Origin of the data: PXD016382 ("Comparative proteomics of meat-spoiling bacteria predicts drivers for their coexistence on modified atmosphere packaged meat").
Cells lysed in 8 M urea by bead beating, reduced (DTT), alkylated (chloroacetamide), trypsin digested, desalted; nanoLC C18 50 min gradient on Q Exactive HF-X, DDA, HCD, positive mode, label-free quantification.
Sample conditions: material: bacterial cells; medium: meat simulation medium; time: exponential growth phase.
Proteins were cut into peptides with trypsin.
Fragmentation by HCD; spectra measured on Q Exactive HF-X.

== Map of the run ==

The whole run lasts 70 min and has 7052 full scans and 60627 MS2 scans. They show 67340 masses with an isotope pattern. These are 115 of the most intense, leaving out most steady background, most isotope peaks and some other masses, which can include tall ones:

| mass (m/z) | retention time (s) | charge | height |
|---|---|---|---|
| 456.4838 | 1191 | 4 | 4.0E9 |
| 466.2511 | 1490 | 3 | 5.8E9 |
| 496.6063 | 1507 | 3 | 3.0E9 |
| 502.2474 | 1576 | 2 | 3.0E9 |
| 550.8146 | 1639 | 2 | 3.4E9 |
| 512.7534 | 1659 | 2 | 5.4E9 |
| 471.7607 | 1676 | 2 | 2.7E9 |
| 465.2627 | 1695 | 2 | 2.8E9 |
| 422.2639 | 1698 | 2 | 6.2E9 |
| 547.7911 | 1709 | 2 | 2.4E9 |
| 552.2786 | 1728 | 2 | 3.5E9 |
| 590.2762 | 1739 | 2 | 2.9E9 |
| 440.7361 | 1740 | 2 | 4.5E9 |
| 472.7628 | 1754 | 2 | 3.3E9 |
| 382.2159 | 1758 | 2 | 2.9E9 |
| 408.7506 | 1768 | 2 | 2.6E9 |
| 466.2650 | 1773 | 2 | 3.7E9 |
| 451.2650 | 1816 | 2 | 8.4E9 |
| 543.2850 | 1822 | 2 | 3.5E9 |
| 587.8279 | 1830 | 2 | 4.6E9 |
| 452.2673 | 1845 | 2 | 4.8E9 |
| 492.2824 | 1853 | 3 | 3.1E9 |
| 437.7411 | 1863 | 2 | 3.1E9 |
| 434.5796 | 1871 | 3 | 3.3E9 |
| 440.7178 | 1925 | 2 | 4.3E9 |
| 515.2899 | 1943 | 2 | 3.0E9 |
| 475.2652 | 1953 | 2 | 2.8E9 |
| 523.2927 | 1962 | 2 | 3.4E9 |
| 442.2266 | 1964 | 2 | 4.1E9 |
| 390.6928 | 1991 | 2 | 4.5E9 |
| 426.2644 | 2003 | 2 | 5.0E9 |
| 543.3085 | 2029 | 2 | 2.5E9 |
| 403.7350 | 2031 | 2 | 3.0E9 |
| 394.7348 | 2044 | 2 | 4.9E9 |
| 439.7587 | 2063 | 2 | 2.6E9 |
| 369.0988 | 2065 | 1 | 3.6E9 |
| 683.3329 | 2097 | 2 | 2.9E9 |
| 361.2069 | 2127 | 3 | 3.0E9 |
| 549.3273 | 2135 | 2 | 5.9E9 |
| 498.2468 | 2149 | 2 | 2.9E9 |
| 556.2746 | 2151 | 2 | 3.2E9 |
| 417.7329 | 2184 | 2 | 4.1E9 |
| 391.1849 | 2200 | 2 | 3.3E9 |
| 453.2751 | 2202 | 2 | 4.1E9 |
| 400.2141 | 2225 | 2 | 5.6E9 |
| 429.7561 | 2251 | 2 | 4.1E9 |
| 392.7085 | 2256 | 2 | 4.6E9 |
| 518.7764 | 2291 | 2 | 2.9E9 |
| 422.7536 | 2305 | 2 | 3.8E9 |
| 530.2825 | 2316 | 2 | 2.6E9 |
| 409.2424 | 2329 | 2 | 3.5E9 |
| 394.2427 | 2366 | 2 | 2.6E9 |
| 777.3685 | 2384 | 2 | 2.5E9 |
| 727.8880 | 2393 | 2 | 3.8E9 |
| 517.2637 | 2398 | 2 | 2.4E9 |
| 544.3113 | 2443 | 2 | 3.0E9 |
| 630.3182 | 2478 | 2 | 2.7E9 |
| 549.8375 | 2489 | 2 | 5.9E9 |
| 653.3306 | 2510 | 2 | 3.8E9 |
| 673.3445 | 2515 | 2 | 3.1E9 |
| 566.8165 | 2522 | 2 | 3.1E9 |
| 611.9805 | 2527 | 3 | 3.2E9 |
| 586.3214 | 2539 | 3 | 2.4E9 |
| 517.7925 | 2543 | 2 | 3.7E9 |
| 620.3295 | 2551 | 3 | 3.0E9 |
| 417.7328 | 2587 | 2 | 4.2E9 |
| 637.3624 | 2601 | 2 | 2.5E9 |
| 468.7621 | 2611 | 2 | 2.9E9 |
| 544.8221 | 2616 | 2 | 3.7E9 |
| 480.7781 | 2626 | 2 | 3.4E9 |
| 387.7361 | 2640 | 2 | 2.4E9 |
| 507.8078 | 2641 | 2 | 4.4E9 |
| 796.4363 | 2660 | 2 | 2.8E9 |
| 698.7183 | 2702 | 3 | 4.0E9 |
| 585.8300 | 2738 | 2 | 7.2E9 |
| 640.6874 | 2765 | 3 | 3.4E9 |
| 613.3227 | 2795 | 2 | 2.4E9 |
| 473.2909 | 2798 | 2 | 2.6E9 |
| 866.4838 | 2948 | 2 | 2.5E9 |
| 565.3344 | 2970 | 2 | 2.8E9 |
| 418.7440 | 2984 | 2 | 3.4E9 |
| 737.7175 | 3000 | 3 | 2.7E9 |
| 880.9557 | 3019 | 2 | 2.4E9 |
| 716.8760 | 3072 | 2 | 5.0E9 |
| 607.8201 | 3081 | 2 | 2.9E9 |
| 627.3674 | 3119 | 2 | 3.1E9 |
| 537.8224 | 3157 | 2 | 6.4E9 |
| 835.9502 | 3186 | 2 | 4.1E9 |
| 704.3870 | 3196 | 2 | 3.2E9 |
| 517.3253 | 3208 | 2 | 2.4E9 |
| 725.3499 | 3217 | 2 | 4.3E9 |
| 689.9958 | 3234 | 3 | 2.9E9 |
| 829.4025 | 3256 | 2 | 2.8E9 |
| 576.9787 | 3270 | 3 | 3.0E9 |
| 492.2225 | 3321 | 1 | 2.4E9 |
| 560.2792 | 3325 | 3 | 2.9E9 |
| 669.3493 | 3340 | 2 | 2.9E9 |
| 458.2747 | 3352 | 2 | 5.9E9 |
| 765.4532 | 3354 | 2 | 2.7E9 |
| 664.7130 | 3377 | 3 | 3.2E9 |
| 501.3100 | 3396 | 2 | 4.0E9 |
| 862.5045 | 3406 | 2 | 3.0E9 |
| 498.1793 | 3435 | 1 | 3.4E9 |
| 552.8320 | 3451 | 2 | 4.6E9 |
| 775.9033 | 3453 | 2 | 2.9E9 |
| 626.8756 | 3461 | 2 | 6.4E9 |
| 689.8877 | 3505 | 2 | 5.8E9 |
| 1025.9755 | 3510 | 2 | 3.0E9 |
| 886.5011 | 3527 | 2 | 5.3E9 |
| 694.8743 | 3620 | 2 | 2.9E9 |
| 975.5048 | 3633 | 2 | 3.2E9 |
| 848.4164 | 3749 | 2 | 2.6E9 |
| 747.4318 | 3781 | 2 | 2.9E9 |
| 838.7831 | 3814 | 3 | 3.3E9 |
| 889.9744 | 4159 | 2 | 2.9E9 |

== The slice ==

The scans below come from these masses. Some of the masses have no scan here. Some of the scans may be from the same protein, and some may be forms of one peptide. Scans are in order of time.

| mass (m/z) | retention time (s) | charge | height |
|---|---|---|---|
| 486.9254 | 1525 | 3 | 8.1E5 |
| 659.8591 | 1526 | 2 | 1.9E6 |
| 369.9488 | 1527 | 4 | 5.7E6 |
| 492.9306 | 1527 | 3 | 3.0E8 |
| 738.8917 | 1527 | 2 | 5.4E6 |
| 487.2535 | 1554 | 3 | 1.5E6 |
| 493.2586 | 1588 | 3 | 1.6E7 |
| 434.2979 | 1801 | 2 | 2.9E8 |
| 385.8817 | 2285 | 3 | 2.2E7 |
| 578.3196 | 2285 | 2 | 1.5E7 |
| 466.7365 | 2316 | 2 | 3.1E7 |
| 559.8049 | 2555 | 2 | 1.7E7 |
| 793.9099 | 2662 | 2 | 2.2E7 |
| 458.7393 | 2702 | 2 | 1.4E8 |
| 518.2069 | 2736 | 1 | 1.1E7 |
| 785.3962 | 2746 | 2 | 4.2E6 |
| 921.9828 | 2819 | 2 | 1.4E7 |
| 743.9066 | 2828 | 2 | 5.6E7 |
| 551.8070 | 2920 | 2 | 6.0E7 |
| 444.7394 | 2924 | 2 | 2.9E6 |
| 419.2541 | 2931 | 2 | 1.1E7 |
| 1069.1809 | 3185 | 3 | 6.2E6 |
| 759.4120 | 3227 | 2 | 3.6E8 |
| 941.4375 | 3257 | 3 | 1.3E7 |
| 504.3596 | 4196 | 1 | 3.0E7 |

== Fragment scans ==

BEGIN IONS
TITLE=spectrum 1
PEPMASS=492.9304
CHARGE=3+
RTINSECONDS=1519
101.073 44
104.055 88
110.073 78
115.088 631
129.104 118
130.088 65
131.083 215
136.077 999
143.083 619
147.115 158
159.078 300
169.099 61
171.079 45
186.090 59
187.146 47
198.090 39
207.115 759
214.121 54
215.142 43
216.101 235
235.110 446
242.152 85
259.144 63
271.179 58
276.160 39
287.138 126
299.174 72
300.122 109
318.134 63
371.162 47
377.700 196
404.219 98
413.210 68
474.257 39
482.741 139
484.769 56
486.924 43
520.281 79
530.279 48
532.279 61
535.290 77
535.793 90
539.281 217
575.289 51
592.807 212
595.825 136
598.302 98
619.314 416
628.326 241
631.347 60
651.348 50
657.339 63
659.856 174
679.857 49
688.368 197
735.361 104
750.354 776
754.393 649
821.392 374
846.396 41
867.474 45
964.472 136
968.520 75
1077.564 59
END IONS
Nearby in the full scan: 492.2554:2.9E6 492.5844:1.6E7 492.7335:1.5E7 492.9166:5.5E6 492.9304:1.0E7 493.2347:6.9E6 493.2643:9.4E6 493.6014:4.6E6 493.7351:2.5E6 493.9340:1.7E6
Ions assigned: 101.073 = imm(Q), 110.073 = imm(H), 129.104 = y_1-H2O, 130.088 = y_1-NH3, 131.083 = a_2, 147.115 = y_1, 159.078 = b_2, 186.090 = int GGA, 198.090 = b_3-H2O, 216.101 = b_3, 242.152 = int GAI, 259.144 = a_4, 287.138 = b_4, 299.174 = int GGAI, 482.741 = y_8++, 486.924 = p-H2O+++, 530.279 = y_9-H2O++, 539.281 = y_9++, 595.825 = y_10++, 598.302 = y_5, 631.347 = y_11++, 651.348 = y_12-NH3++, 659.856 = y_12++, 679.857 = y_13-NH3++, 688.368 = y_13++, 735.361 = y_6, 846.396 = y_7-NH3, 964.472 = y_8, 1077.564 = y_9
Likeliest peptide: TGGAILTQHAENHK
Confidence in the match: very strong, 99%

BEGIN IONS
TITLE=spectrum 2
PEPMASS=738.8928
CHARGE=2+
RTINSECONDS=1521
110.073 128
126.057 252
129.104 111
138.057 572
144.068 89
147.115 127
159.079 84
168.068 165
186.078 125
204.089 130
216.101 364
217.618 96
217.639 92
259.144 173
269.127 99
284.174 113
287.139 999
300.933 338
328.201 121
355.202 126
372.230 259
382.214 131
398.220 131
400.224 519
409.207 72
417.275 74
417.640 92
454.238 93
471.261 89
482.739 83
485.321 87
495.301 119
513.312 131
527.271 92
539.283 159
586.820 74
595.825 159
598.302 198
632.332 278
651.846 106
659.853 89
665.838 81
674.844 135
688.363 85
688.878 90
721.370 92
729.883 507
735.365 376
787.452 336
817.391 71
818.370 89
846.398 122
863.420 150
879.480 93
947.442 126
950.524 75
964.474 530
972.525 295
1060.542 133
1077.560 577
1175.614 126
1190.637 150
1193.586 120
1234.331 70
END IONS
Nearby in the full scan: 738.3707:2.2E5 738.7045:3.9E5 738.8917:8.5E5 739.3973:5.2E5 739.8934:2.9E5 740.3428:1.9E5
Same neutral mass as scan 1, in a different charge state and at about the same time. Shared peaks include that scan's y_6, y_8, y_8++, y_9, y_9++, y_10++, y_12++ and y_13++.
Ions assigned: 110.073 = imm(H), 129.104 = y_1-H2O, 147.115 = y_1, 159.079 = b_2, 216.101 = b_3, 259.144 = a_4, 269.127 = b_4-H2O, 284.174 = y_2, 287.139 = b_4, 372.230 = a_5, 382.214 = b_5-H2O, 398.220 = y_3, 400.224 = b_5, 482.739 = y_8++, 495.301 = b_6-H2O, 513.312 = b_6, 527.271 = y_4, 539.283 = y_9++, 586.820 = y_10-H2O++, 595.825 = y_10++, 598.302 = y_5, 659.853 = y_12++, 665.838 = b_13++, 688.363 = y_13++, 729.883 = p-H2O++, 735.365 = y_6, 846.398 = y_7-NH3, 863.420 = y_7, 879.480 = b_9, 947.442 = y_8-NH3, 950.524 = b_10, 964.474 = y_8, 1060.542 = y_9-NH3, 1077.560 = y_9, 1190.637 = y_10
Likeliest peptide: TGGAILTQHAENHK
Confidence in the match: very strong, 99%

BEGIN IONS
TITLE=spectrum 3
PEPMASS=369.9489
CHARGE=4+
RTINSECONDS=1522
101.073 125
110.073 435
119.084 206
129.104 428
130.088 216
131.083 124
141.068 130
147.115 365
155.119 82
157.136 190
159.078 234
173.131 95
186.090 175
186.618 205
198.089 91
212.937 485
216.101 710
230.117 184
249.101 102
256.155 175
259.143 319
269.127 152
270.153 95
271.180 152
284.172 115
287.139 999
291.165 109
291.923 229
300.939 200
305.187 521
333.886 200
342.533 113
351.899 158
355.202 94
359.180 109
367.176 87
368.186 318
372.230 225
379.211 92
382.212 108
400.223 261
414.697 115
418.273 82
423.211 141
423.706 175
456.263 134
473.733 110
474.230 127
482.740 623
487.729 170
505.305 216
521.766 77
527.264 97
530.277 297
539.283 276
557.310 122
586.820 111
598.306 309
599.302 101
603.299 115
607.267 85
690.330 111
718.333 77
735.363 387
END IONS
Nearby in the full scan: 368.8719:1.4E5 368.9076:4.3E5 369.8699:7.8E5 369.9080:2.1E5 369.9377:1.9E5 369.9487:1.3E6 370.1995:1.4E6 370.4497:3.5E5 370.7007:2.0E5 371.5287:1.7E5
The same neutral mass as scan 1, at another charge and at about the same time. The peaks in common include scan 1's b_2, b_3, b_4, y_1, y_5, y_6, y_8++ and y_9++.
Ions assigned: 101.073 = imm(Q), 110.073 = imm(H), 129.104 = y_1-H2O, 130.088 = y_1-NH3, 131.083 = a_2, 141.068 = b_2-H2O, 147.115 = y_1, 159.078 = b_2, 186.090 = int GGA, 198.089 = b_3-H2O, 216.101 = b_3, 230.117 = int TQ, 259.143 = a_4, 269.127 = b_4-H2O, 284.172 = y_2, 287.139 = b_4, 359.180 = y_6-H2O++, 367.176 = int TQH, 368.186 = y_6++, 372.230 = a_5, 382.212 = b_5-H2O, 400.223 = b_5, 423.211 = y_7-H2O++, 423.706 = y_7-NH3++, 473.733 = y_8-H2O++, 474.230 = y_8-NH3++, 482.740 = y_8++, 527.264 = y_4, 530.277 = y_9-H2O++, 539.283 = y_9++, 586.820 = y_10-H2O++, 598.306 = y_5, 718.333 = y_6-NH3, 735.363 = y_6
Likeliest peptide: TGGAILTQHAENHK
Confidence in the match: very strong, 99%

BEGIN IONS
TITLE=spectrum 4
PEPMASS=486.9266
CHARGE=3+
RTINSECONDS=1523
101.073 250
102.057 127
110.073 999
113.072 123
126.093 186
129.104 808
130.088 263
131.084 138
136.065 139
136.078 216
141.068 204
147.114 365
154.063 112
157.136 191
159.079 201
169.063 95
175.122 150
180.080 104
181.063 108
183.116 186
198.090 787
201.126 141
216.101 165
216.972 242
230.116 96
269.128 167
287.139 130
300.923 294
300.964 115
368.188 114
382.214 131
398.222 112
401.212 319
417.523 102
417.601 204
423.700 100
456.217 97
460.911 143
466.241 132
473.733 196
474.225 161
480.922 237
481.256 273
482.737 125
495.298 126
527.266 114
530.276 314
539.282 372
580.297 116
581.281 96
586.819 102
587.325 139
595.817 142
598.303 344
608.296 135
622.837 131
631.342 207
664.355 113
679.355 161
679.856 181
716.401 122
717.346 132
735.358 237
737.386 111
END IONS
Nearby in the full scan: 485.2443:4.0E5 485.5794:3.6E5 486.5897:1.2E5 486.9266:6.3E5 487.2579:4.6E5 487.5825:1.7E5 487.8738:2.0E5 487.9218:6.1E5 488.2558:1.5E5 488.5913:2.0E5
Relative to scan 3, this peptide measures about 18.01 Da lighter. Shared peaks include that scan's b_2, b_3, b_4, y_1, y_4, y_5, y_6 and y_6++. Shifted by that mass, divided by the ion's charge: that scan's y_8++ to 473.733, y_9++ to 530.276.
Ions assigned: 101.073 = imm(Q), 102.057 = imm(E), 110.073 = imm(H), 129.104 = y_1-H2O, 130.088 = y_1-NH3, 131.084 = a_2, 141.068 = b_2-H2O, 147.114 = y_1, 159.079 = b_2, 198.090 = b_3-H2O, 216.101 = b_3, 269.128 = b_4-H2O, 287.139 = b_4, 368.188 = y_6++, 382.214 = b_5-H2O, 398.222 = y_3, 423.700 = y_7-NH3++, 473.733 = y_8++, 480.922 = p-H2O+++, 481.256 = p-NH3+++, 495.298 = b_6-H2O, 527.266 = y_4, 530.276 = y_9++, 580.297 = y_5-H2O, 581.281 = y_5-NH3, 586.819 = y_10++, 587.325 = y_10++ iso1, 598.303 = y_5, 679.355 = y_13++, 679.856 = y_13++ iso1, 717.346 = y_6-H2O, 735.358 = y_6
Likeliest peptide: TGGAILT[Dehydrated]QHAENHK
Confidence in the match: moderate, 70%
Other possibilities: T[Dehydrated]GGAILTQHAENHK [very weak, 10%]
The peaks do not settle the modification site.

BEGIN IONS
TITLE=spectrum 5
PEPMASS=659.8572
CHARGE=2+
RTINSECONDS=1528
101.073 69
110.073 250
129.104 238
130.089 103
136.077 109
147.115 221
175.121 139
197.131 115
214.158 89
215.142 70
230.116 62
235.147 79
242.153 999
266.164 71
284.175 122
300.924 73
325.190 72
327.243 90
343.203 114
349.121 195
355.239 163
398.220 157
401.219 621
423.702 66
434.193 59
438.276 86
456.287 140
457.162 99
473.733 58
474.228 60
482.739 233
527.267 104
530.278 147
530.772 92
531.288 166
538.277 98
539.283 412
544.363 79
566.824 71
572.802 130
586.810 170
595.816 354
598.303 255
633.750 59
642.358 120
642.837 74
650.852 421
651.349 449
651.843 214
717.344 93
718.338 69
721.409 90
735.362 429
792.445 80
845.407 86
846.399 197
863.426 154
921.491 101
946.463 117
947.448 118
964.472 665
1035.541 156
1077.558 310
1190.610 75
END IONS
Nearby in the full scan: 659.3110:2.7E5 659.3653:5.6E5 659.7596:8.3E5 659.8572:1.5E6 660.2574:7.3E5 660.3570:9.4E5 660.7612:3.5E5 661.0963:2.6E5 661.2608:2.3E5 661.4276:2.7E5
Relative to scan 3, the neutral mass is about 158.07 Da lighter. The two peak together, so the shorter may have broken off the longer in the ion source. Shared peaks include that scan's y_1, y_2, y_4, y_5, y_6, y_8++ and y_9++. Moved by the same mass: that scan's b_5 to 242.153 (b_3 here).
Ions assigned: 101.073 = a_2, 110.073 = imm(H), 129.104 = y_1-H2O, 130.089 = y_1-NH3, 147.115 = y_1, 197.131 = int LT-H2O, 214.158 = a_3, 215.142 = int LT, 230.116 = int TQ, 242.153 = b_3, 266.164 = y_2-H2O, 284.175 = y_2, 325.190 = int LTQ-H2O, 327.243 = a_4, 343.203 = int LTQ, 355.239 = b_4, 398.220 = y_3, 423.702 = y_7-NH3++, 438.276 = b_5-H2O, 456.287 = b_5, 473.733 = y_8-H2O++, 474.228 = y_8-NH3++, 482.739 = y_8++, 527.267 = y_4, 530.278 = y_9-H2O++, 530.772 = y_9-NH3++, 539.283 = y_9++, 598.303 = y_5, 650.852 = p-H2O++, 651.349 = p-H2O++ iso1, 718.338 = y_6-NH3, 721.409 = b_7, 735.362 = y_6, 792.445 = b_8, 845.407 = y_7-H2O, 846.399 = y_7-NH3, 863.426 = y_7, 921.491 = b_9, 946.463 = y_8-H2O, 947.448 = y_8-NH3, 964.472 = y_8, 1035.541 = b_10, 1077.558 = y_9
Likeliest peptide: GAILTQHAENHK
Confidence in the match: very strong, 99%

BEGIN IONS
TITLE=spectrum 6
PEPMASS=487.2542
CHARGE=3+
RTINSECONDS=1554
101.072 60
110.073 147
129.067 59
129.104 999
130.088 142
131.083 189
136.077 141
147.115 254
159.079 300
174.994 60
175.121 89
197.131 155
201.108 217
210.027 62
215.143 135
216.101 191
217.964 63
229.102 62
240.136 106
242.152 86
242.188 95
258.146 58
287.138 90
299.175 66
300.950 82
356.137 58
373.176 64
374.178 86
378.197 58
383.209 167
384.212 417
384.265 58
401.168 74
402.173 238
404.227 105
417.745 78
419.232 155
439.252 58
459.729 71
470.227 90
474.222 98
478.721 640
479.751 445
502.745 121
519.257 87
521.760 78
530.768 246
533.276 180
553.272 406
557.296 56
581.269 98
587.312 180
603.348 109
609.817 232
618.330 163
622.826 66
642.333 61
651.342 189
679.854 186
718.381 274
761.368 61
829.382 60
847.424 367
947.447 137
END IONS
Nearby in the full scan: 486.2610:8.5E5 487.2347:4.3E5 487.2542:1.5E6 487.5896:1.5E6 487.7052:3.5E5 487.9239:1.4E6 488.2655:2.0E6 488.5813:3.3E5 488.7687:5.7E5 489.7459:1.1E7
Compared with scan 3, this peptide measures about 17.03 Da lighter. Recurring here: that scan's b_2, b_3, b_4 and y_1. Shifted by that mass, divided by the ion's charge: scan 3's y_5 to 581.269, y_8++ to 474.222, y_9++ to 530.768.
Ions assigned: 101.072 = imm(Q), 110.073 = imm(H), 129.104 = y_1-H2O, 130.088 = y_1-NH3, 131.083 = a_2, 147.115 = y_1, 159.079 = b_2, 216.101 = b_3, 242.152 = int GAI, 287.138 = b_4, 299.175 = int GGAI, 474.222 = y_8++, 521.760 = y_9-H2O++, 530.768 = y_9++, 581.269 = y_5, 587.312 = y_10++, 622.826 = y_11++, 642.333 = y_12-H2O++, 651.342 = y_12++, 679.854 = y_13++, 947.447 = y_8
Likeliest peptide: TGGAILTQHAEN[Ammonia-loss]HK
Confidence in the match: moderate, 65%

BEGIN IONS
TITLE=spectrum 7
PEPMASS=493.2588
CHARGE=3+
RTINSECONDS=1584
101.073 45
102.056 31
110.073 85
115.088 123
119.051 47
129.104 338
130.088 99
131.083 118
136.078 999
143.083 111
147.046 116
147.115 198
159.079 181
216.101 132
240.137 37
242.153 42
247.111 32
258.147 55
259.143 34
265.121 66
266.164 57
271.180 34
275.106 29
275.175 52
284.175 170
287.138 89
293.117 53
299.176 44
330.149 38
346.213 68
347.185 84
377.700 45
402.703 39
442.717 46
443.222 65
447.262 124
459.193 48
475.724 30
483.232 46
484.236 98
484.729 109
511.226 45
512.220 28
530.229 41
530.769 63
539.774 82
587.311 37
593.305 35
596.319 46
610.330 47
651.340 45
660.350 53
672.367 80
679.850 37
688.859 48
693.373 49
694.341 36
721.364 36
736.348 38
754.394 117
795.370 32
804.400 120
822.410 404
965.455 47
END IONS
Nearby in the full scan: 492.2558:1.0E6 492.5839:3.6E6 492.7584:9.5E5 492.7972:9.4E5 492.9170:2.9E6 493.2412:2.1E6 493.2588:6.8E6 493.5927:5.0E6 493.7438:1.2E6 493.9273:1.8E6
Ions assigned: 101.073 = imm(Q), 102.056 = imm(E), 110.073 = imm(H), 129.104 = y_1-H2O, 130.088 = y_1-NH3, 131.083 = a_2, 147.115 = y_1, 159.079 = b_2, 216.101 = b_3, 242.153 = int GAI, 259.143 = a_4, 266.164 = y_2-H2O, 284.175 = y_2, 287.138 = b_4, 299.176 = int GGAI, 483.232 = y_8++, 511.226 = y_4-NH3, 530.769 = y_9-H2O++, 539.774 = y_9++, 587.311 = y_10-H2O++, 596.319 = y_10++, 651.340 = y_12-H2O++, 660.350 = y_12++, 679.850 = y_13-H2O++, 688.859 = y_13++, 736.348 = y_6, 965.455 = y_8
Likeliest peptide: TGGAILTQHAES[Formyl]HK
Confidence in the match: strong, 85%

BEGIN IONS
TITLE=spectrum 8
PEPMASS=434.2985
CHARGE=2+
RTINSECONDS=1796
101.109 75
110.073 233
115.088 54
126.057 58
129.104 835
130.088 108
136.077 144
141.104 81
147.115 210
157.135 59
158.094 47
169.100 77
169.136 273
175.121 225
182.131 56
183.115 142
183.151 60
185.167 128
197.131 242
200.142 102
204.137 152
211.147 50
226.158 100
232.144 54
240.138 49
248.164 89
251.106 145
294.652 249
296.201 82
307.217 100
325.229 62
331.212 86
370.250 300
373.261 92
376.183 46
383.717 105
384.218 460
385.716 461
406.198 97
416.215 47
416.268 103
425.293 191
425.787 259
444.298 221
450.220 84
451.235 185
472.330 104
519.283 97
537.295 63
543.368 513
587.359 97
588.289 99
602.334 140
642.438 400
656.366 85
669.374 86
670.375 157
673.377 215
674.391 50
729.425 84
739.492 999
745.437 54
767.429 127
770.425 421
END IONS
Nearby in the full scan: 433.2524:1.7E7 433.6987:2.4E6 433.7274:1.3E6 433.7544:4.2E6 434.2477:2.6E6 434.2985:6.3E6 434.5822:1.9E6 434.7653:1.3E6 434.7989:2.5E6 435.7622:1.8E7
Ions assigned: 101.109 = a_1, 158.094 = y_1-NH3, 175.121 = y_1, 204.137 = b_4-NH3++, 226.158 = b_2, 232.144 = y_2, 296.201 = int PVV, 307.217 = b_3-H2O, 325.229 = b_3, 331.212 = y_3, 370.250 = y_7++, 425.293 = p-H2O++, 425.787 = p-NH3++, 444.298 = y_4, 543.368 = y_5, 642.438 = y_6, 739.492 = y_7
Likeliest peptide: KPVVIVGR
Confidence in the match: very strong, 99%

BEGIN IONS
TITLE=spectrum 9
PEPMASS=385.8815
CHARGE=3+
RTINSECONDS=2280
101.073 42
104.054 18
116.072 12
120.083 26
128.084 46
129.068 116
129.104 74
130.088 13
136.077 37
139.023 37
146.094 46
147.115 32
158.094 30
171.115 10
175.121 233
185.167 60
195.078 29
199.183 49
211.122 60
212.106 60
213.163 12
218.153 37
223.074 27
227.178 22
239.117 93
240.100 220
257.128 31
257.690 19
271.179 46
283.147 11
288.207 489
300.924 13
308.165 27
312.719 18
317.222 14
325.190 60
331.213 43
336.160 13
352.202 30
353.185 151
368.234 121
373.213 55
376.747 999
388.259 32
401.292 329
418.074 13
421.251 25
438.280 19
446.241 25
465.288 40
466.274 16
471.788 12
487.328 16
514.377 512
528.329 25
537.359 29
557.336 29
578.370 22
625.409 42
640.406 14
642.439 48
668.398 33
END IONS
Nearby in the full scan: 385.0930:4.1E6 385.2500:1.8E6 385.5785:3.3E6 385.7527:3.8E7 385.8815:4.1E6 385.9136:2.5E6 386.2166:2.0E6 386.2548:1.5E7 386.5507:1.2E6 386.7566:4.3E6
Ions assigned: 120.083 = imm(F), 136.077 = imm(Y), 158.094 = y_1-NH3, 175.121 = y_1, 331.213 = y_3, 446.241 = y_4
Likeliest peptide: LKYFGTDGVR
Confidence in the match: strong, 90%

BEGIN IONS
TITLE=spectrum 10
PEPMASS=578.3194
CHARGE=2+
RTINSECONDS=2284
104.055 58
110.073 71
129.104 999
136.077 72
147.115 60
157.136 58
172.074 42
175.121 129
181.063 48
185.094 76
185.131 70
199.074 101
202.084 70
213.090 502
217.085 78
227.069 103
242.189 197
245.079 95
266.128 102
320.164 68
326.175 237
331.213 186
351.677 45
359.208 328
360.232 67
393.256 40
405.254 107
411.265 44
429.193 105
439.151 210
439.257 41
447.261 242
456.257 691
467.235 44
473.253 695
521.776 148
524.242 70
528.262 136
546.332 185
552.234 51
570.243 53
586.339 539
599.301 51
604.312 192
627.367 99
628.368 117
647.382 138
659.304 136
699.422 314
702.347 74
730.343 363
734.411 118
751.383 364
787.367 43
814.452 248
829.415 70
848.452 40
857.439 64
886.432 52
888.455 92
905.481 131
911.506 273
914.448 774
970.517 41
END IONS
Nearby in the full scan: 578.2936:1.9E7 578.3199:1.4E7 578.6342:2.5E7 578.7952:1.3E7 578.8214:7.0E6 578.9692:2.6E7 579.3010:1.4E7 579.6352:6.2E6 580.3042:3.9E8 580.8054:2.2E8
Ions assigned: 136.077 = imm(Y), 175.121 = y_1, 242.189 = b_2, 331.213 = y_3, 405.254 = b_3, 521.776 = y_9++, 604.312 = y_6, 751.383 = y_7, 914.448 = y_8
Likeliest peptide: LKYFGTDGVR
Confidence in the match: very strong, 99%

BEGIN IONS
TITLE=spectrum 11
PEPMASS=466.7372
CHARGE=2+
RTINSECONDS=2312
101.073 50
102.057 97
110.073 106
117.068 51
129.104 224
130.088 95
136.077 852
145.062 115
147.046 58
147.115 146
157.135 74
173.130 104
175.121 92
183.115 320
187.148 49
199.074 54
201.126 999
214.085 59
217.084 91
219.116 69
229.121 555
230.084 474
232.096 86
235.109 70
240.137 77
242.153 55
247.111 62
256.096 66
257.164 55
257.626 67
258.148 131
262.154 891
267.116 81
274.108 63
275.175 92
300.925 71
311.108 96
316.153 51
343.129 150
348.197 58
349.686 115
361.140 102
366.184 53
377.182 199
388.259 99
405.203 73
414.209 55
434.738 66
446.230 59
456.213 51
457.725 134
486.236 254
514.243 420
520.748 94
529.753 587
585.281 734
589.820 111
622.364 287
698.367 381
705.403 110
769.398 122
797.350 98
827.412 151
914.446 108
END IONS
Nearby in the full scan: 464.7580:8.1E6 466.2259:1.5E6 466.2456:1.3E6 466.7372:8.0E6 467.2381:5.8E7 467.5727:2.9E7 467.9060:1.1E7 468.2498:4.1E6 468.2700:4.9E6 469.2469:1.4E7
Ions assigned: 101.073 = imm(Q), 129.104 = y_1-H2O, 130.088 = y_1-NH3, 136.077 = imm(Y), 147.115 = y_1, 247.111 = b_2-CH4SO, 257.164 = y_2-H2O, 258.148 = y_2-NH3, 275.175 = y_2, 311.108 = b_2, 388.259 = y_3, 434.738 = p-CH4SO++, 622.364 = y_5, 705.403 = y_6-CH4SO, 769.398 = y_6
Likeliest peptide: YM[Oxidation]SFLQK
Confidence in the match: very strong, 99%
Further peaks fit a co-eluting peptide: LDISGSELAHDSR, 3+, precursor 467.24. Ions: 175.121 = y_1, 229.121 = b_2, 262.154 = y_2, 377.182 = y_3, 514.243 = y_4, 585.281 = y_5, 698.367 = y_6, 827.412 = y_7, 914.446 = y_8

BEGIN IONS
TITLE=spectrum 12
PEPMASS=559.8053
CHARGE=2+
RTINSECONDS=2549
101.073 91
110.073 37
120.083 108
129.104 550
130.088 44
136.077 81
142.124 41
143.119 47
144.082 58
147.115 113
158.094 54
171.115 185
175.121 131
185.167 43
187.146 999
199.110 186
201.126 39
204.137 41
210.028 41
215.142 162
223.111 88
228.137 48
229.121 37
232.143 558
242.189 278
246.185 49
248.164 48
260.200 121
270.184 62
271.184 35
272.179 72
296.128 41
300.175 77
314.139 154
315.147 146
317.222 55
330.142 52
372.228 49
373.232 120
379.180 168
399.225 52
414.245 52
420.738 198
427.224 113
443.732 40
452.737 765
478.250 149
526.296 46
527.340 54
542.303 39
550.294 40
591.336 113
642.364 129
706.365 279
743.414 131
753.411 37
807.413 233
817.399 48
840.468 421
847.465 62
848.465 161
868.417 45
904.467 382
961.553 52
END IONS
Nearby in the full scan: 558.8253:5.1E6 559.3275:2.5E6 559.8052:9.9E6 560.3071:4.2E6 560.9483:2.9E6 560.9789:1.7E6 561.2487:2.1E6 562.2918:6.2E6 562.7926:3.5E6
Ions assigned: 158.094 = y_1-NH3, 175.121 = y_1, 187.146 = a_2, 215.142 = b_2, 270.184 = int LVG, 296.128 = int PTD-H2O, 314.139 = int PTD, 379.180 = y_3, 420.738 = y_8-CH4SO++, 427.224 = int IPTD, 443.732 = y_8-H2O++, 452.737 = y_8++, 478.250 = y_4, 526.296 = int PTDLV, 527.340 = y_5-CH4SO, 591.336 = y_5, 642.364 = y_6-CH4SO, 706.365 = y_6, 743.414 = y_7-CH4SO, 807.413 = y_7, 840.468 = y_8-CH4SO, 904.467 = y_8
Likeliest peptide: TIPTDLVGM[Oxidation]R
Confidence in the match: very strong, 99%

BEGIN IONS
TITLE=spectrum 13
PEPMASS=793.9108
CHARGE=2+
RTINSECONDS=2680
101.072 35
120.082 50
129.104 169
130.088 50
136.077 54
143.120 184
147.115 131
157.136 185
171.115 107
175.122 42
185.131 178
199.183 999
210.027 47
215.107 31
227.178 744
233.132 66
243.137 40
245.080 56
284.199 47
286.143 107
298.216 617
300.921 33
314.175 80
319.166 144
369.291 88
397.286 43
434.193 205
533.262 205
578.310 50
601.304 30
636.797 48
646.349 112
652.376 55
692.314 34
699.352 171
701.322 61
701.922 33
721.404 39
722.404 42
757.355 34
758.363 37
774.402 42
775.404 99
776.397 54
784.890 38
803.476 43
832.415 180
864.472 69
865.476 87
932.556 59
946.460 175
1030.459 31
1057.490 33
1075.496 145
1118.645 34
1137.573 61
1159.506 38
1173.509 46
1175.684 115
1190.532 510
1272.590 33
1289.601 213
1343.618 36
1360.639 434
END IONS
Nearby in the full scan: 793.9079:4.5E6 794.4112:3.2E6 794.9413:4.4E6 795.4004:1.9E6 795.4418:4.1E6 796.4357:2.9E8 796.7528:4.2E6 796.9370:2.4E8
Ions assigned: 129.104 = y_1-H2O, 130.088 = y_1-NH3, 143.120 = int AV-CO, 147.115 = y_1, 157.136 = int IA-CO, 171.115 = int AV, 185.131 = int IA, 199.183 = a_2, 215.107 = int VD, 227.178 = b_2, 243.137 = int EI, 245.080 = int DE, 284.199 = int IAV, 286.143 = int AVD, 298.216 = b_3, 319.166 = y_3, 369.291 = a_4, 397.286 = b_4, 434.193 = y_4, 533.262 = y_5, 636.797 = y_12-NH3++, 646.349 = y_6, 758.363 = y_7-NH3, 832.415 = y_8, 946.460 = y_9, 1057.490 = y_10-H2O, 1075.496 = y_10, 1173.509 = y_11-NH3, 1190.532 = y_11, 1289.601 = y_12, 1343.618 = y_13-NH3, 1360.639 = y_13
Likeliest peptide: LIAVDENGEIVDGDK
Confidence in the match: very strong, 99%

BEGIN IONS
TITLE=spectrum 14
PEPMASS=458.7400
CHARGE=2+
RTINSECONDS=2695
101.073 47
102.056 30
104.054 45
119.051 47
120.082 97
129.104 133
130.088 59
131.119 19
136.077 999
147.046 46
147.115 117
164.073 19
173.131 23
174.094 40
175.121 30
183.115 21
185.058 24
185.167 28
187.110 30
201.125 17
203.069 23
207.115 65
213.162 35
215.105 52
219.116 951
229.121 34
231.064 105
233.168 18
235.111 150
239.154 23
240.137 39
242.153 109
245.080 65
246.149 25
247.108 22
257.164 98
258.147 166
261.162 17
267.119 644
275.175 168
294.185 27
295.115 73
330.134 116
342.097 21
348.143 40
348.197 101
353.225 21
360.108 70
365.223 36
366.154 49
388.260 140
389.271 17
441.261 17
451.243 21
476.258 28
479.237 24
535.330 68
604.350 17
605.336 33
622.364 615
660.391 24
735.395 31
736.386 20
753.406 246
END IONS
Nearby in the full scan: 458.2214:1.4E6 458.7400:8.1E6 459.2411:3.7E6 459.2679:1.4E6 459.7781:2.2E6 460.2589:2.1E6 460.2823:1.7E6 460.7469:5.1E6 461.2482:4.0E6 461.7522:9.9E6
Against scan 11, this peptide measures about 15.99 Da lighter. The peaks in common include that scan's y_1, y_2, y_3 and y_5. Shifted by that mass: scan 11's b_2 to 295.115, y_6 to 753.406.
Ions assigned: 101.073 = imm(Q), 104.054 = imm(M), 120.082 = imm(F), 129.104 = y_1-H2O, 130.088 = y_1-NH3, 136.077 = imm(Y), 147.115 = y_1, 207.115 = int SF-CO, 233.168 = int FL-CO, 235.111 = int SF, 242.153 = int LQ, 257.164 = y_2-H2O, 258.147 = y_2-NH3, 261.162 = int FL, 267.119 = a_2, 275.175 = y_2, 295.115 = b_2, 348.143 = int MSF-H2O, 348.197 = int SFL, 366.154 = int MSF, 388.260 = y_3, 476.258 = int SFLQ, 479.237 = int MSFL, 535.330 = y_4, 604.350 = y_5-H2O, 605.336 = y_5-NH3, 622.364 = y_5, 735.395 = y_6-H2O, 736.386 = y_6-NH3, 753.406 = y_6
Likeliest peptide: YMSFLQK
Confidence in the match: very strong, 99%

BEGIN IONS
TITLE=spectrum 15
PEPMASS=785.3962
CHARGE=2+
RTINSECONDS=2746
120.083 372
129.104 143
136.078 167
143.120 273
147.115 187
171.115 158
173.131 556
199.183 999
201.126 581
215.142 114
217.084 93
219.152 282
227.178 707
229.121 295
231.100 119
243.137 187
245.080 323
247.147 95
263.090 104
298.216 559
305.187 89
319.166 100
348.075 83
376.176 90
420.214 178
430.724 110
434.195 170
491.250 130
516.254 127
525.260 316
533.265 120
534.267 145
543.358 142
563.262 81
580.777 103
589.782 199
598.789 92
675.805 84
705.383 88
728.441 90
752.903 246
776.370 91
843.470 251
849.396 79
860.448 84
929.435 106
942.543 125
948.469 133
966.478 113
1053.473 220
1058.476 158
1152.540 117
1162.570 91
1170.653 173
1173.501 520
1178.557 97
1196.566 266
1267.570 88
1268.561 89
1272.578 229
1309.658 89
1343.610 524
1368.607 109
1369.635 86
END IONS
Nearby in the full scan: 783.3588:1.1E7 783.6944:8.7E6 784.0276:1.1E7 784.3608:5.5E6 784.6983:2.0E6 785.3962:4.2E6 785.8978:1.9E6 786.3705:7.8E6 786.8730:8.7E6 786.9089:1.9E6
Against scan 13, this peptide measures about 17.03 Da lighter. Recurring here: scan 13's b_2, b_3, y_1, y_3, y_4 and y_5. Moved by the same mass: that scan's y_9 to 929.435, y_10 to 1058.476, y_11 to 1173.501, y_12 to 1272.578, y_13 to 1343.610.
Ions assigned: 129.104 = y_1-H2O, 147.115 = y_1, 199.183 = a_2, 227.178 = b_2, 298.216 = b_3, 319.166 = y_3, 434.195 = y_4, 533.265 = y_5, 929.435 = y_9, 1058.476 = y_10, 1173.501 = y_11, 1272.578 = y_12, 1343.610 = y_13
Likeliest peptide: LIAVDEN[Ammonia-loss]GEIVDGDK
Confidence in the match: moderate, 70%

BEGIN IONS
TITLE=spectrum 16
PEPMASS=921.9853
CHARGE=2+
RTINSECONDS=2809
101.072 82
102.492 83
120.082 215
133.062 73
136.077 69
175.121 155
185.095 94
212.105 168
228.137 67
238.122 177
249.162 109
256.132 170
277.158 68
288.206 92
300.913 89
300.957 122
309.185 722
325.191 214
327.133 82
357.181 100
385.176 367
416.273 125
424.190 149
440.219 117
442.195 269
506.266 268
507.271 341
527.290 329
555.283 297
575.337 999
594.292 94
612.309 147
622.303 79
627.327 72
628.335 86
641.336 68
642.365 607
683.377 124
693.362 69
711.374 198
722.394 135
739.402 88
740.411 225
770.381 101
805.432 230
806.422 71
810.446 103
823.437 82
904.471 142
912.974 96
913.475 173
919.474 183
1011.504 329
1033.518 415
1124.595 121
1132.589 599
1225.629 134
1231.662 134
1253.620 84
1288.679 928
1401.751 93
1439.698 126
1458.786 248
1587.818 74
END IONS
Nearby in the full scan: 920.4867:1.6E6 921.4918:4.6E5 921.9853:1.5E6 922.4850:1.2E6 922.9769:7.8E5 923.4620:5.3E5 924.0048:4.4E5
Ions assigned: 136.077 = imm(Y), 175.121 = y_1, 185.095 = b_2, 228.137 = a_3, 238.122 = b_3-H2O, 256.132 = b_3, 288.206 = y_2, 357.181 = a_4, 385.176 = b_4, 424.190 = b_5-H2O, 442.195 = b_5, 527.290 = a_6, 555.283 = b_6, 594.292 = b_7-H2O, 612.309 = b_7, 642.365 = y_6, 683.377 = a_8, 693.362 = b_8-H2O, 711.374 = b_8, 805.432 = y_7, 810.446 = b_9, 912.974 = p-H2O++, 913.475 = p-NH3++, 919.474 = y_8, 1033.518 = y_9, 1132.589 = y_10, 1231.662 = y_11, 1288.679 = y_12, 1458.786 = y_14, 1587.818 = y_15
Likeliest peptide: PSAEGIGVVNNYPEGALR
Confidence in the match: very strong, 99%

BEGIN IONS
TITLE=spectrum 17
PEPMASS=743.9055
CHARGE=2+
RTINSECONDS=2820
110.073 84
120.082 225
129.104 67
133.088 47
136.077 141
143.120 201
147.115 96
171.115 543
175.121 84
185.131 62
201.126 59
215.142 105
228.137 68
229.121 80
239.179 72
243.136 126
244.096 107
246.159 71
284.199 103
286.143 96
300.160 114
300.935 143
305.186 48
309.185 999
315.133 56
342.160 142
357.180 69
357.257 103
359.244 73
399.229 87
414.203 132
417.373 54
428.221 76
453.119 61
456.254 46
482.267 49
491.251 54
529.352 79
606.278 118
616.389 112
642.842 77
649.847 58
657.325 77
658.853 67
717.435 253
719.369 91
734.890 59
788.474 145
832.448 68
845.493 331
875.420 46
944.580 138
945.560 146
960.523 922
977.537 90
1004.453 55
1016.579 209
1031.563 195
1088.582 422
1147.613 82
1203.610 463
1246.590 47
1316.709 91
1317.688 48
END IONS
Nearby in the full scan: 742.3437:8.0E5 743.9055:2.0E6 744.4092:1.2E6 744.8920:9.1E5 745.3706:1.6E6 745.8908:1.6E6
Ions assigned: 143.120 = a_2, 171.115 = b_2, 175.121 = y_1, 185.131 = int AL, 201.126 = int LD-CO, 229.121 = int LD, 244.096 = int DGA, 246.159 = y_2, 284.199 = b_3, 286.143 = int LDG, 300.160 = int ALD, 315.133 = int AN[Deamidated]GA, 357.180 = int ALDG, 359.244 = y_3, 399.229 = b_4, 456.254 = b_5, 529.352 = y_5, 616.389 = y_6, 649.847 = y_14-H2O++, 658.853 = y_14++, 717.435 = y_7, 788.474 = y_8, 845.493 = y_9, 960.523 = y_10, 1031.563 = y_11, 1088.582 = y_12, 1203.610 = y_13, 1316.709 = y_14
Likeliest peptide: VALDGAN[Deamidated]GATSGLLAR
Confidence in the match: very strong, 99%

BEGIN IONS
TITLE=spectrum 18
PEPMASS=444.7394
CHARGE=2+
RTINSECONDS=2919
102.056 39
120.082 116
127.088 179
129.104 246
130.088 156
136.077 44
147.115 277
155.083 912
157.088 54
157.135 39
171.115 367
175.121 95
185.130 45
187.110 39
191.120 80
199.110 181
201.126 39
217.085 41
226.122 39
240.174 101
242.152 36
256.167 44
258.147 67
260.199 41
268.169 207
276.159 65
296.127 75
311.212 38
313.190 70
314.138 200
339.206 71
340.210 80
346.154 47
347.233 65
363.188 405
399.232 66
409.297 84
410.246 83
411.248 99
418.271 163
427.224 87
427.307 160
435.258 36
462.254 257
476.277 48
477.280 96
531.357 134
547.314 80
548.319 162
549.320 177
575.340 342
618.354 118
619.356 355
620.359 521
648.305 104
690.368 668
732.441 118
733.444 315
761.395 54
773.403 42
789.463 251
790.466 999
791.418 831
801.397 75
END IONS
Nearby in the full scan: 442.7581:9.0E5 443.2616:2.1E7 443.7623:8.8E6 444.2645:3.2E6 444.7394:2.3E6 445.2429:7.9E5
Ions assigned: 171.115 = a_2, 175.121 = y_1, 199.110 = b_2, 296.127 = b_3-H2O, 314.138 = b_3, 346.154 = y_3-NH3, 363.188 = y_3, 427.224 = b_4, 462.254 = y_4, 575.340 = y_5, 690.368 = y_6, 773.403 = y_7-H2O, 791.418 = y_7
Likeliest peptide: PTDLVGMR
Confidence in the match: very strong, 99%

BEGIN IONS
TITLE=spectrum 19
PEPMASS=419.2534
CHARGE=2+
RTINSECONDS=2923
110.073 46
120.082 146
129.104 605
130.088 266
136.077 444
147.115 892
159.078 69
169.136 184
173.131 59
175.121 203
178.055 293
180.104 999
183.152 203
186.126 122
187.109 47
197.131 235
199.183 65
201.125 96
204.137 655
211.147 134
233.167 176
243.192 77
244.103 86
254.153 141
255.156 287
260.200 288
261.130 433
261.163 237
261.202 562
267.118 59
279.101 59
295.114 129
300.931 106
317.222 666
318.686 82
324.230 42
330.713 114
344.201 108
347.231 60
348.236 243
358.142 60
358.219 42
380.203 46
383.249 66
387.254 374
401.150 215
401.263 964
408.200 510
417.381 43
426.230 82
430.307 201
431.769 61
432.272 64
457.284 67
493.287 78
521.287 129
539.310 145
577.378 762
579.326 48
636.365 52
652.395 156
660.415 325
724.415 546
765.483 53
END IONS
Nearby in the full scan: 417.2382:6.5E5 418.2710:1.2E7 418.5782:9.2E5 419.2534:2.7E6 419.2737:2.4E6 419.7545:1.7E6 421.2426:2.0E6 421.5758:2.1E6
Ions assigned: 120.082 = imm(F), 129.104 = y_1-H2O, 130.088 = y_1-NH3, 147.115 = y_1, 186.126 = y_2-H2O, 187.109 = y_2-NH3, 197.131 = b_2-CH4SO, 204.137 = y_2, 261.130 = b_2, 317.222 = y_3, 344.201 = b_3-CH4SO, 380.203 = a_3, 387.254 = p-CH4SO++, 408.200 = b_3, 430.307 = y_4, 457.284 = b_4-CH4SO, 493.287 = a_4, 521.287 = b_4, 577.378 = y_5, 660.415 = y_6-CH4SO, 724.415 = y_6
Likeliest peptide: IM[Oxidation]FIIGK
Confidence in the match: very strong, 99%

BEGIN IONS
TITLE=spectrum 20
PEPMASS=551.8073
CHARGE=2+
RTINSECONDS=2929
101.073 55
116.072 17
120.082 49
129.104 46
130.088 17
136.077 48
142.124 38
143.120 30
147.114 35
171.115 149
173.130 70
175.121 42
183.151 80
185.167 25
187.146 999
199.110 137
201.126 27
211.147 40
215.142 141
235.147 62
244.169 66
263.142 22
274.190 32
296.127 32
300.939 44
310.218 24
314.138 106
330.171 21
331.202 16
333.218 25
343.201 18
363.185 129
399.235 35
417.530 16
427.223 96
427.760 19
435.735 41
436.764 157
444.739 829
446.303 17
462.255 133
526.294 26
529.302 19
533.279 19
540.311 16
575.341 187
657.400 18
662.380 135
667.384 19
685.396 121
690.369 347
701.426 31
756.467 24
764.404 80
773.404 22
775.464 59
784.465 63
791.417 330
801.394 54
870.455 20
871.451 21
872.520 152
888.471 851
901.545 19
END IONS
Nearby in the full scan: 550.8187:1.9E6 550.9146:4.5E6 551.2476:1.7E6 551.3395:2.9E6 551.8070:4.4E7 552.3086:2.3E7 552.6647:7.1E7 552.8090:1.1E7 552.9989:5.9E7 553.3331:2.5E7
Compared with scan 12, the neutral mass is about 16.00 Da lighter. Shared peaks include scan 12's b_2 and y_1. Moved by the same mass: scan 12's y_3 to 363.185, y_4 to 462.255, y_5 to 575.341, y_6 to 690.369, y_7 to 791.417.
Ions assigned: 171.115 = int PT-CO, 175.121 = y_1, 183.151 = int IP-CO, 187.146 = a_2, 199.110 = int PT, 211.147 = int IP, 215.142 = b_2, 296.127 = int PTD-H2O, 314.138 = int PTD, 330.171 = int TDL, 363.185 = y_3, 427.223 = int IPTD, 435.735 = y_8-H2O++, 444.739 = y_8++, 462.255 = y_4, 526.294 = int PTDLV, 575.341 = y_5, 690.369 = y_6, 773.404 = y_7-H2O, 791.417 = y_7, 870.455 = y_8-H2O, 871.451 = y_8-NH3, 888.471 = y_8
Likeliest peptide: TIPTDLVGMR
Confidence in the match: very strong, 99%
Further peaks fit a co-eluting peptide: KIAESVGVPLSEISVK, 3+, precursor 552.66. Ions: 147.114 = y_1, 333.218 = y_3, 446.303 = y_4, 529.302 = b_5, 662.380 = y_6, 685.396 = b_7, 775.464 = y_7, 784.465 = b_8, 872.520 = y_8

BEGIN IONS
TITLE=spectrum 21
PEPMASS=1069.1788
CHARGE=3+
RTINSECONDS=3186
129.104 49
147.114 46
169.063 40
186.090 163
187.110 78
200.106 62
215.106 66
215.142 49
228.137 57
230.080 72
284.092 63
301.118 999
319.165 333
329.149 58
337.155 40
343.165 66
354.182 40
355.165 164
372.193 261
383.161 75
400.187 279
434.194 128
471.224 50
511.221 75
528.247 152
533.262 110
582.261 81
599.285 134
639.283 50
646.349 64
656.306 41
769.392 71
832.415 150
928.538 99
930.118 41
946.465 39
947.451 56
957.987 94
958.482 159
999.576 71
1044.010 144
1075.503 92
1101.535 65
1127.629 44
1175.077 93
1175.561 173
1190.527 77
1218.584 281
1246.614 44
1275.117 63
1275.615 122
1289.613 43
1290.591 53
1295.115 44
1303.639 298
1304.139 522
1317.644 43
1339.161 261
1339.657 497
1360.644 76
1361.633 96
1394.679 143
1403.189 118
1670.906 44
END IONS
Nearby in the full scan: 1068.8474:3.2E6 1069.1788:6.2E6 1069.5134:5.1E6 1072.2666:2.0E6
Ions assigned: 129.104 = y_1-H2O, 147.114 = y_1, 169.063 = b_2-NH3, 186.090 = b_2, 187.110 = int DV-CO, 200.106 = int QA, 215.106 = int DV, 228.137 = int VQ, 230.080 = int ND, 284.092 = b_3-NH3, 301.118 = b_3, 319.165 = y_3, 329.149 = int NDV, 343.165 = int DVQ, 372.193 = a_4, 383.161 = b_4-NH3, 400.187 = b_4, 434.194 = y_4, 511.221 = b_5-NH3, 528.247 = b_5, 533.262 = y_5, 582.261 = b_6-NH3, 599.285 = b_6, 639.283 = b_7-NH3, 646.349 = y_6, 656.306 = b_7, 769.392 = b_8, 832.415 = y_8, 946.465 = y_9, 957.987 = y_18++, 958.482 = y_18++ iso1, 1044.010 = y_20++, 1075.503 = y_10, 1190.527 = y_11, 1218.584 = y_23++, 1275.117 = y_24++, 1275.615 = y_24++ iso1, 1295.115 = y_25-NH3++, 1303.639 = y_25++, 1304.139 = y_25++ iso1, 1339.161 = y_26++, 1339.657 = y_26++ iso1, 1360.644 = y_13, 1403.189 = y_27++
Likeliest peptide: ANDVQAGLSFDGDGDRLIAVDENGEIVDGDK as its M+1 isotope
Confidence in the match: very strong, 99%

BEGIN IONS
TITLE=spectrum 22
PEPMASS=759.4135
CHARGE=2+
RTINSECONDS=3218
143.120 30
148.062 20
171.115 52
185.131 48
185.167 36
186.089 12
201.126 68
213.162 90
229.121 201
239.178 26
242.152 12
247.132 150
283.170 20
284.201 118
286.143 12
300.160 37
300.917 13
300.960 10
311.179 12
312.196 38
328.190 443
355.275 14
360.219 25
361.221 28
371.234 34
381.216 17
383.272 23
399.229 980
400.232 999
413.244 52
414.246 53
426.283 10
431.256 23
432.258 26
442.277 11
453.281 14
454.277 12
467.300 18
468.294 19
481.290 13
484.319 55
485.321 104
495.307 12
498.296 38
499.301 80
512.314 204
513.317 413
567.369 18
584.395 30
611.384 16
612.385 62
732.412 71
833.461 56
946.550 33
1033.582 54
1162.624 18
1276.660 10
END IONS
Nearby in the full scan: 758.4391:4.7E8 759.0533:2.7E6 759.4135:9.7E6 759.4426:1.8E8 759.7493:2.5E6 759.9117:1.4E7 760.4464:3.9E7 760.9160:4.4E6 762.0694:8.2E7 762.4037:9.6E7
Ions assigned: 143.120 = a_2, 171.115 = b_2, 242.152 = b_3, 732.412 = y_6, 833.461 = y_7, 946.550 = y_8, 1033.582 = y_9, 1162.624 = y_10, 1276.660 = y_11
Likeliest peptide: GIANESLTPELAFR
Confidence in the match: strong, 90%

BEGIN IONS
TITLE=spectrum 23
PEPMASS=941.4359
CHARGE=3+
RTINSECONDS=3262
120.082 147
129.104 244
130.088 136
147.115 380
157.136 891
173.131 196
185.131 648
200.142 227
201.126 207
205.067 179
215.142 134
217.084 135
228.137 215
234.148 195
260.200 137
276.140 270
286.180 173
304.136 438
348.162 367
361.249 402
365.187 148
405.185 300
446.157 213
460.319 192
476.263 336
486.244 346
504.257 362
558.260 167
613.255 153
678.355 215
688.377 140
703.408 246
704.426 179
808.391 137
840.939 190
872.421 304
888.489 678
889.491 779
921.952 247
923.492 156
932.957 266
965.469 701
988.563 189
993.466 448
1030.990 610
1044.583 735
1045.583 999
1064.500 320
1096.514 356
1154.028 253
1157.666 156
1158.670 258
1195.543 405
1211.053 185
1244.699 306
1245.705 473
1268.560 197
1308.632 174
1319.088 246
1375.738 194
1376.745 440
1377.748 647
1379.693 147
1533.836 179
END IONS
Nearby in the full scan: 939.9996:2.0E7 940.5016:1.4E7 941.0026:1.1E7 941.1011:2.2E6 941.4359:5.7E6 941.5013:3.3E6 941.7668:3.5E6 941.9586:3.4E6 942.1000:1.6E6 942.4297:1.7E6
Ions assigned: 129.104 = y_1-H2O, 130.088 = y_1-NH3, 147.115 = y_1, 157.136 = a_2, 185.131 = b_2, 228.137 = int AVG, 234.148 = y_2, 286.180 = b_3, 348.162 = y_3-NH3, 365.187 = y_3, 446.157 = int TDND, 613.255 = b_6-NH3, 808.391 = y_14++, 872.421 = y_15++, 921.952 = y_16++, 965.469 = y_17++, 1030.990 = y_18++, 1096.514 = y_19++, 1154.028 = y_20++, 1211.053 = y_21++, 1268.560 = y_22++, 1319.088 = y_23++
Likeliest peptide: ALTDNDMMSVQTAVGDRYVMEEMSK as its M+1 isotope
Confidence in the match: very strong, 99%

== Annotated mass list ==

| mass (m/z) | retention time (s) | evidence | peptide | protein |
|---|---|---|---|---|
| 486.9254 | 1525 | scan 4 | TGGAILT[Dehydrated]QHAENHK (uncertain) | glmM, if the peptide is right |
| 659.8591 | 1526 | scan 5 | GAILTQHAENHK | glmM |
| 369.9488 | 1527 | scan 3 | TGGAILTQHAENHK | glmM |
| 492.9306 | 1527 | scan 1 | TGGAILTQHAENHK | glmM |
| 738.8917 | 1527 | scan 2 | TGGAILTQHAENHK | glmM |
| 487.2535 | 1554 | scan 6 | TGGAILTQHAEN[Ammonia-loss]HK (uncertain) | glmM, if the peptide is right |
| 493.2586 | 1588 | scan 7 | TGGAILTQHAES[Formyl]HK | a variant or close relative of glmM |
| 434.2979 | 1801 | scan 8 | KPVVIVGR | glmM |
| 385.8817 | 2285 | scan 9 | LKYFGTDGVR | glmM |
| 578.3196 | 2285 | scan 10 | LKYFGTDGVR | glmM |
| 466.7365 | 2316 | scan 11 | YM[Oxidation]SFLQK | glmM |
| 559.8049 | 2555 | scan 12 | TIPTDLVGM[Oxidation]R | glmM |
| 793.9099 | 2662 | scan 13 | LIAVDENGEIVDGDK | glmM |
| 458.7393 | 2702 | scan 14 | YMSFLQK | glmM |
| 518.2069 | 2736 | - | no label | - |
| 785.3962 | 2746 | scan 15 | LIAVDEN[Ammonia-loss]GEIVDGDK (uncertain) | glmM, if the peptide is right |
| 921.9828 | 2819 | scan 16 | PSAEGIGVVNNYPEGALR | glmM |
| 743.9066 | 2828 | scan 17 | VALDGAN[Deamidated]GATSGLLAR | glmM |
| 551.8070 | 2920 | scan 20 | TIPTDLVGMR | glmM |
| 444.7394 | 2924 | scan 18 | PTDLVGMR | glmM |
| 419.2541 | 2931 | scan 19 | IM[Oxidation]FIIGK | glmM |
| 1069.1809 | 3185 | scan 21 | ANDVQAGLSFDGDGDRLIAVDENGEIVDGDK as its M+1 isotope | glmM |
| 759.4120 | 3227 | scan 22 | GIANESLTPELAFR | glmM |
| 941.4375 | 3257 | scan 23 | ALTDNDMMSVQTAVGDRYVMEEMSK as its M+1 isotope | glmM |
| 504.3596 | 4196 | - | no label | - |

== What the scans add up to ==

- Scans 1, 2, 3, 5, 7, 8, 9, 10, 11, 12, 13, 14, 16, 17, 18, 19, 20, 21, 22 and 23: 15 peptides of Phosphoglucosamine mutase (glmM, A0AB35FY49) or of its close relatives. Scans 4, 6 and 15 may belong here too.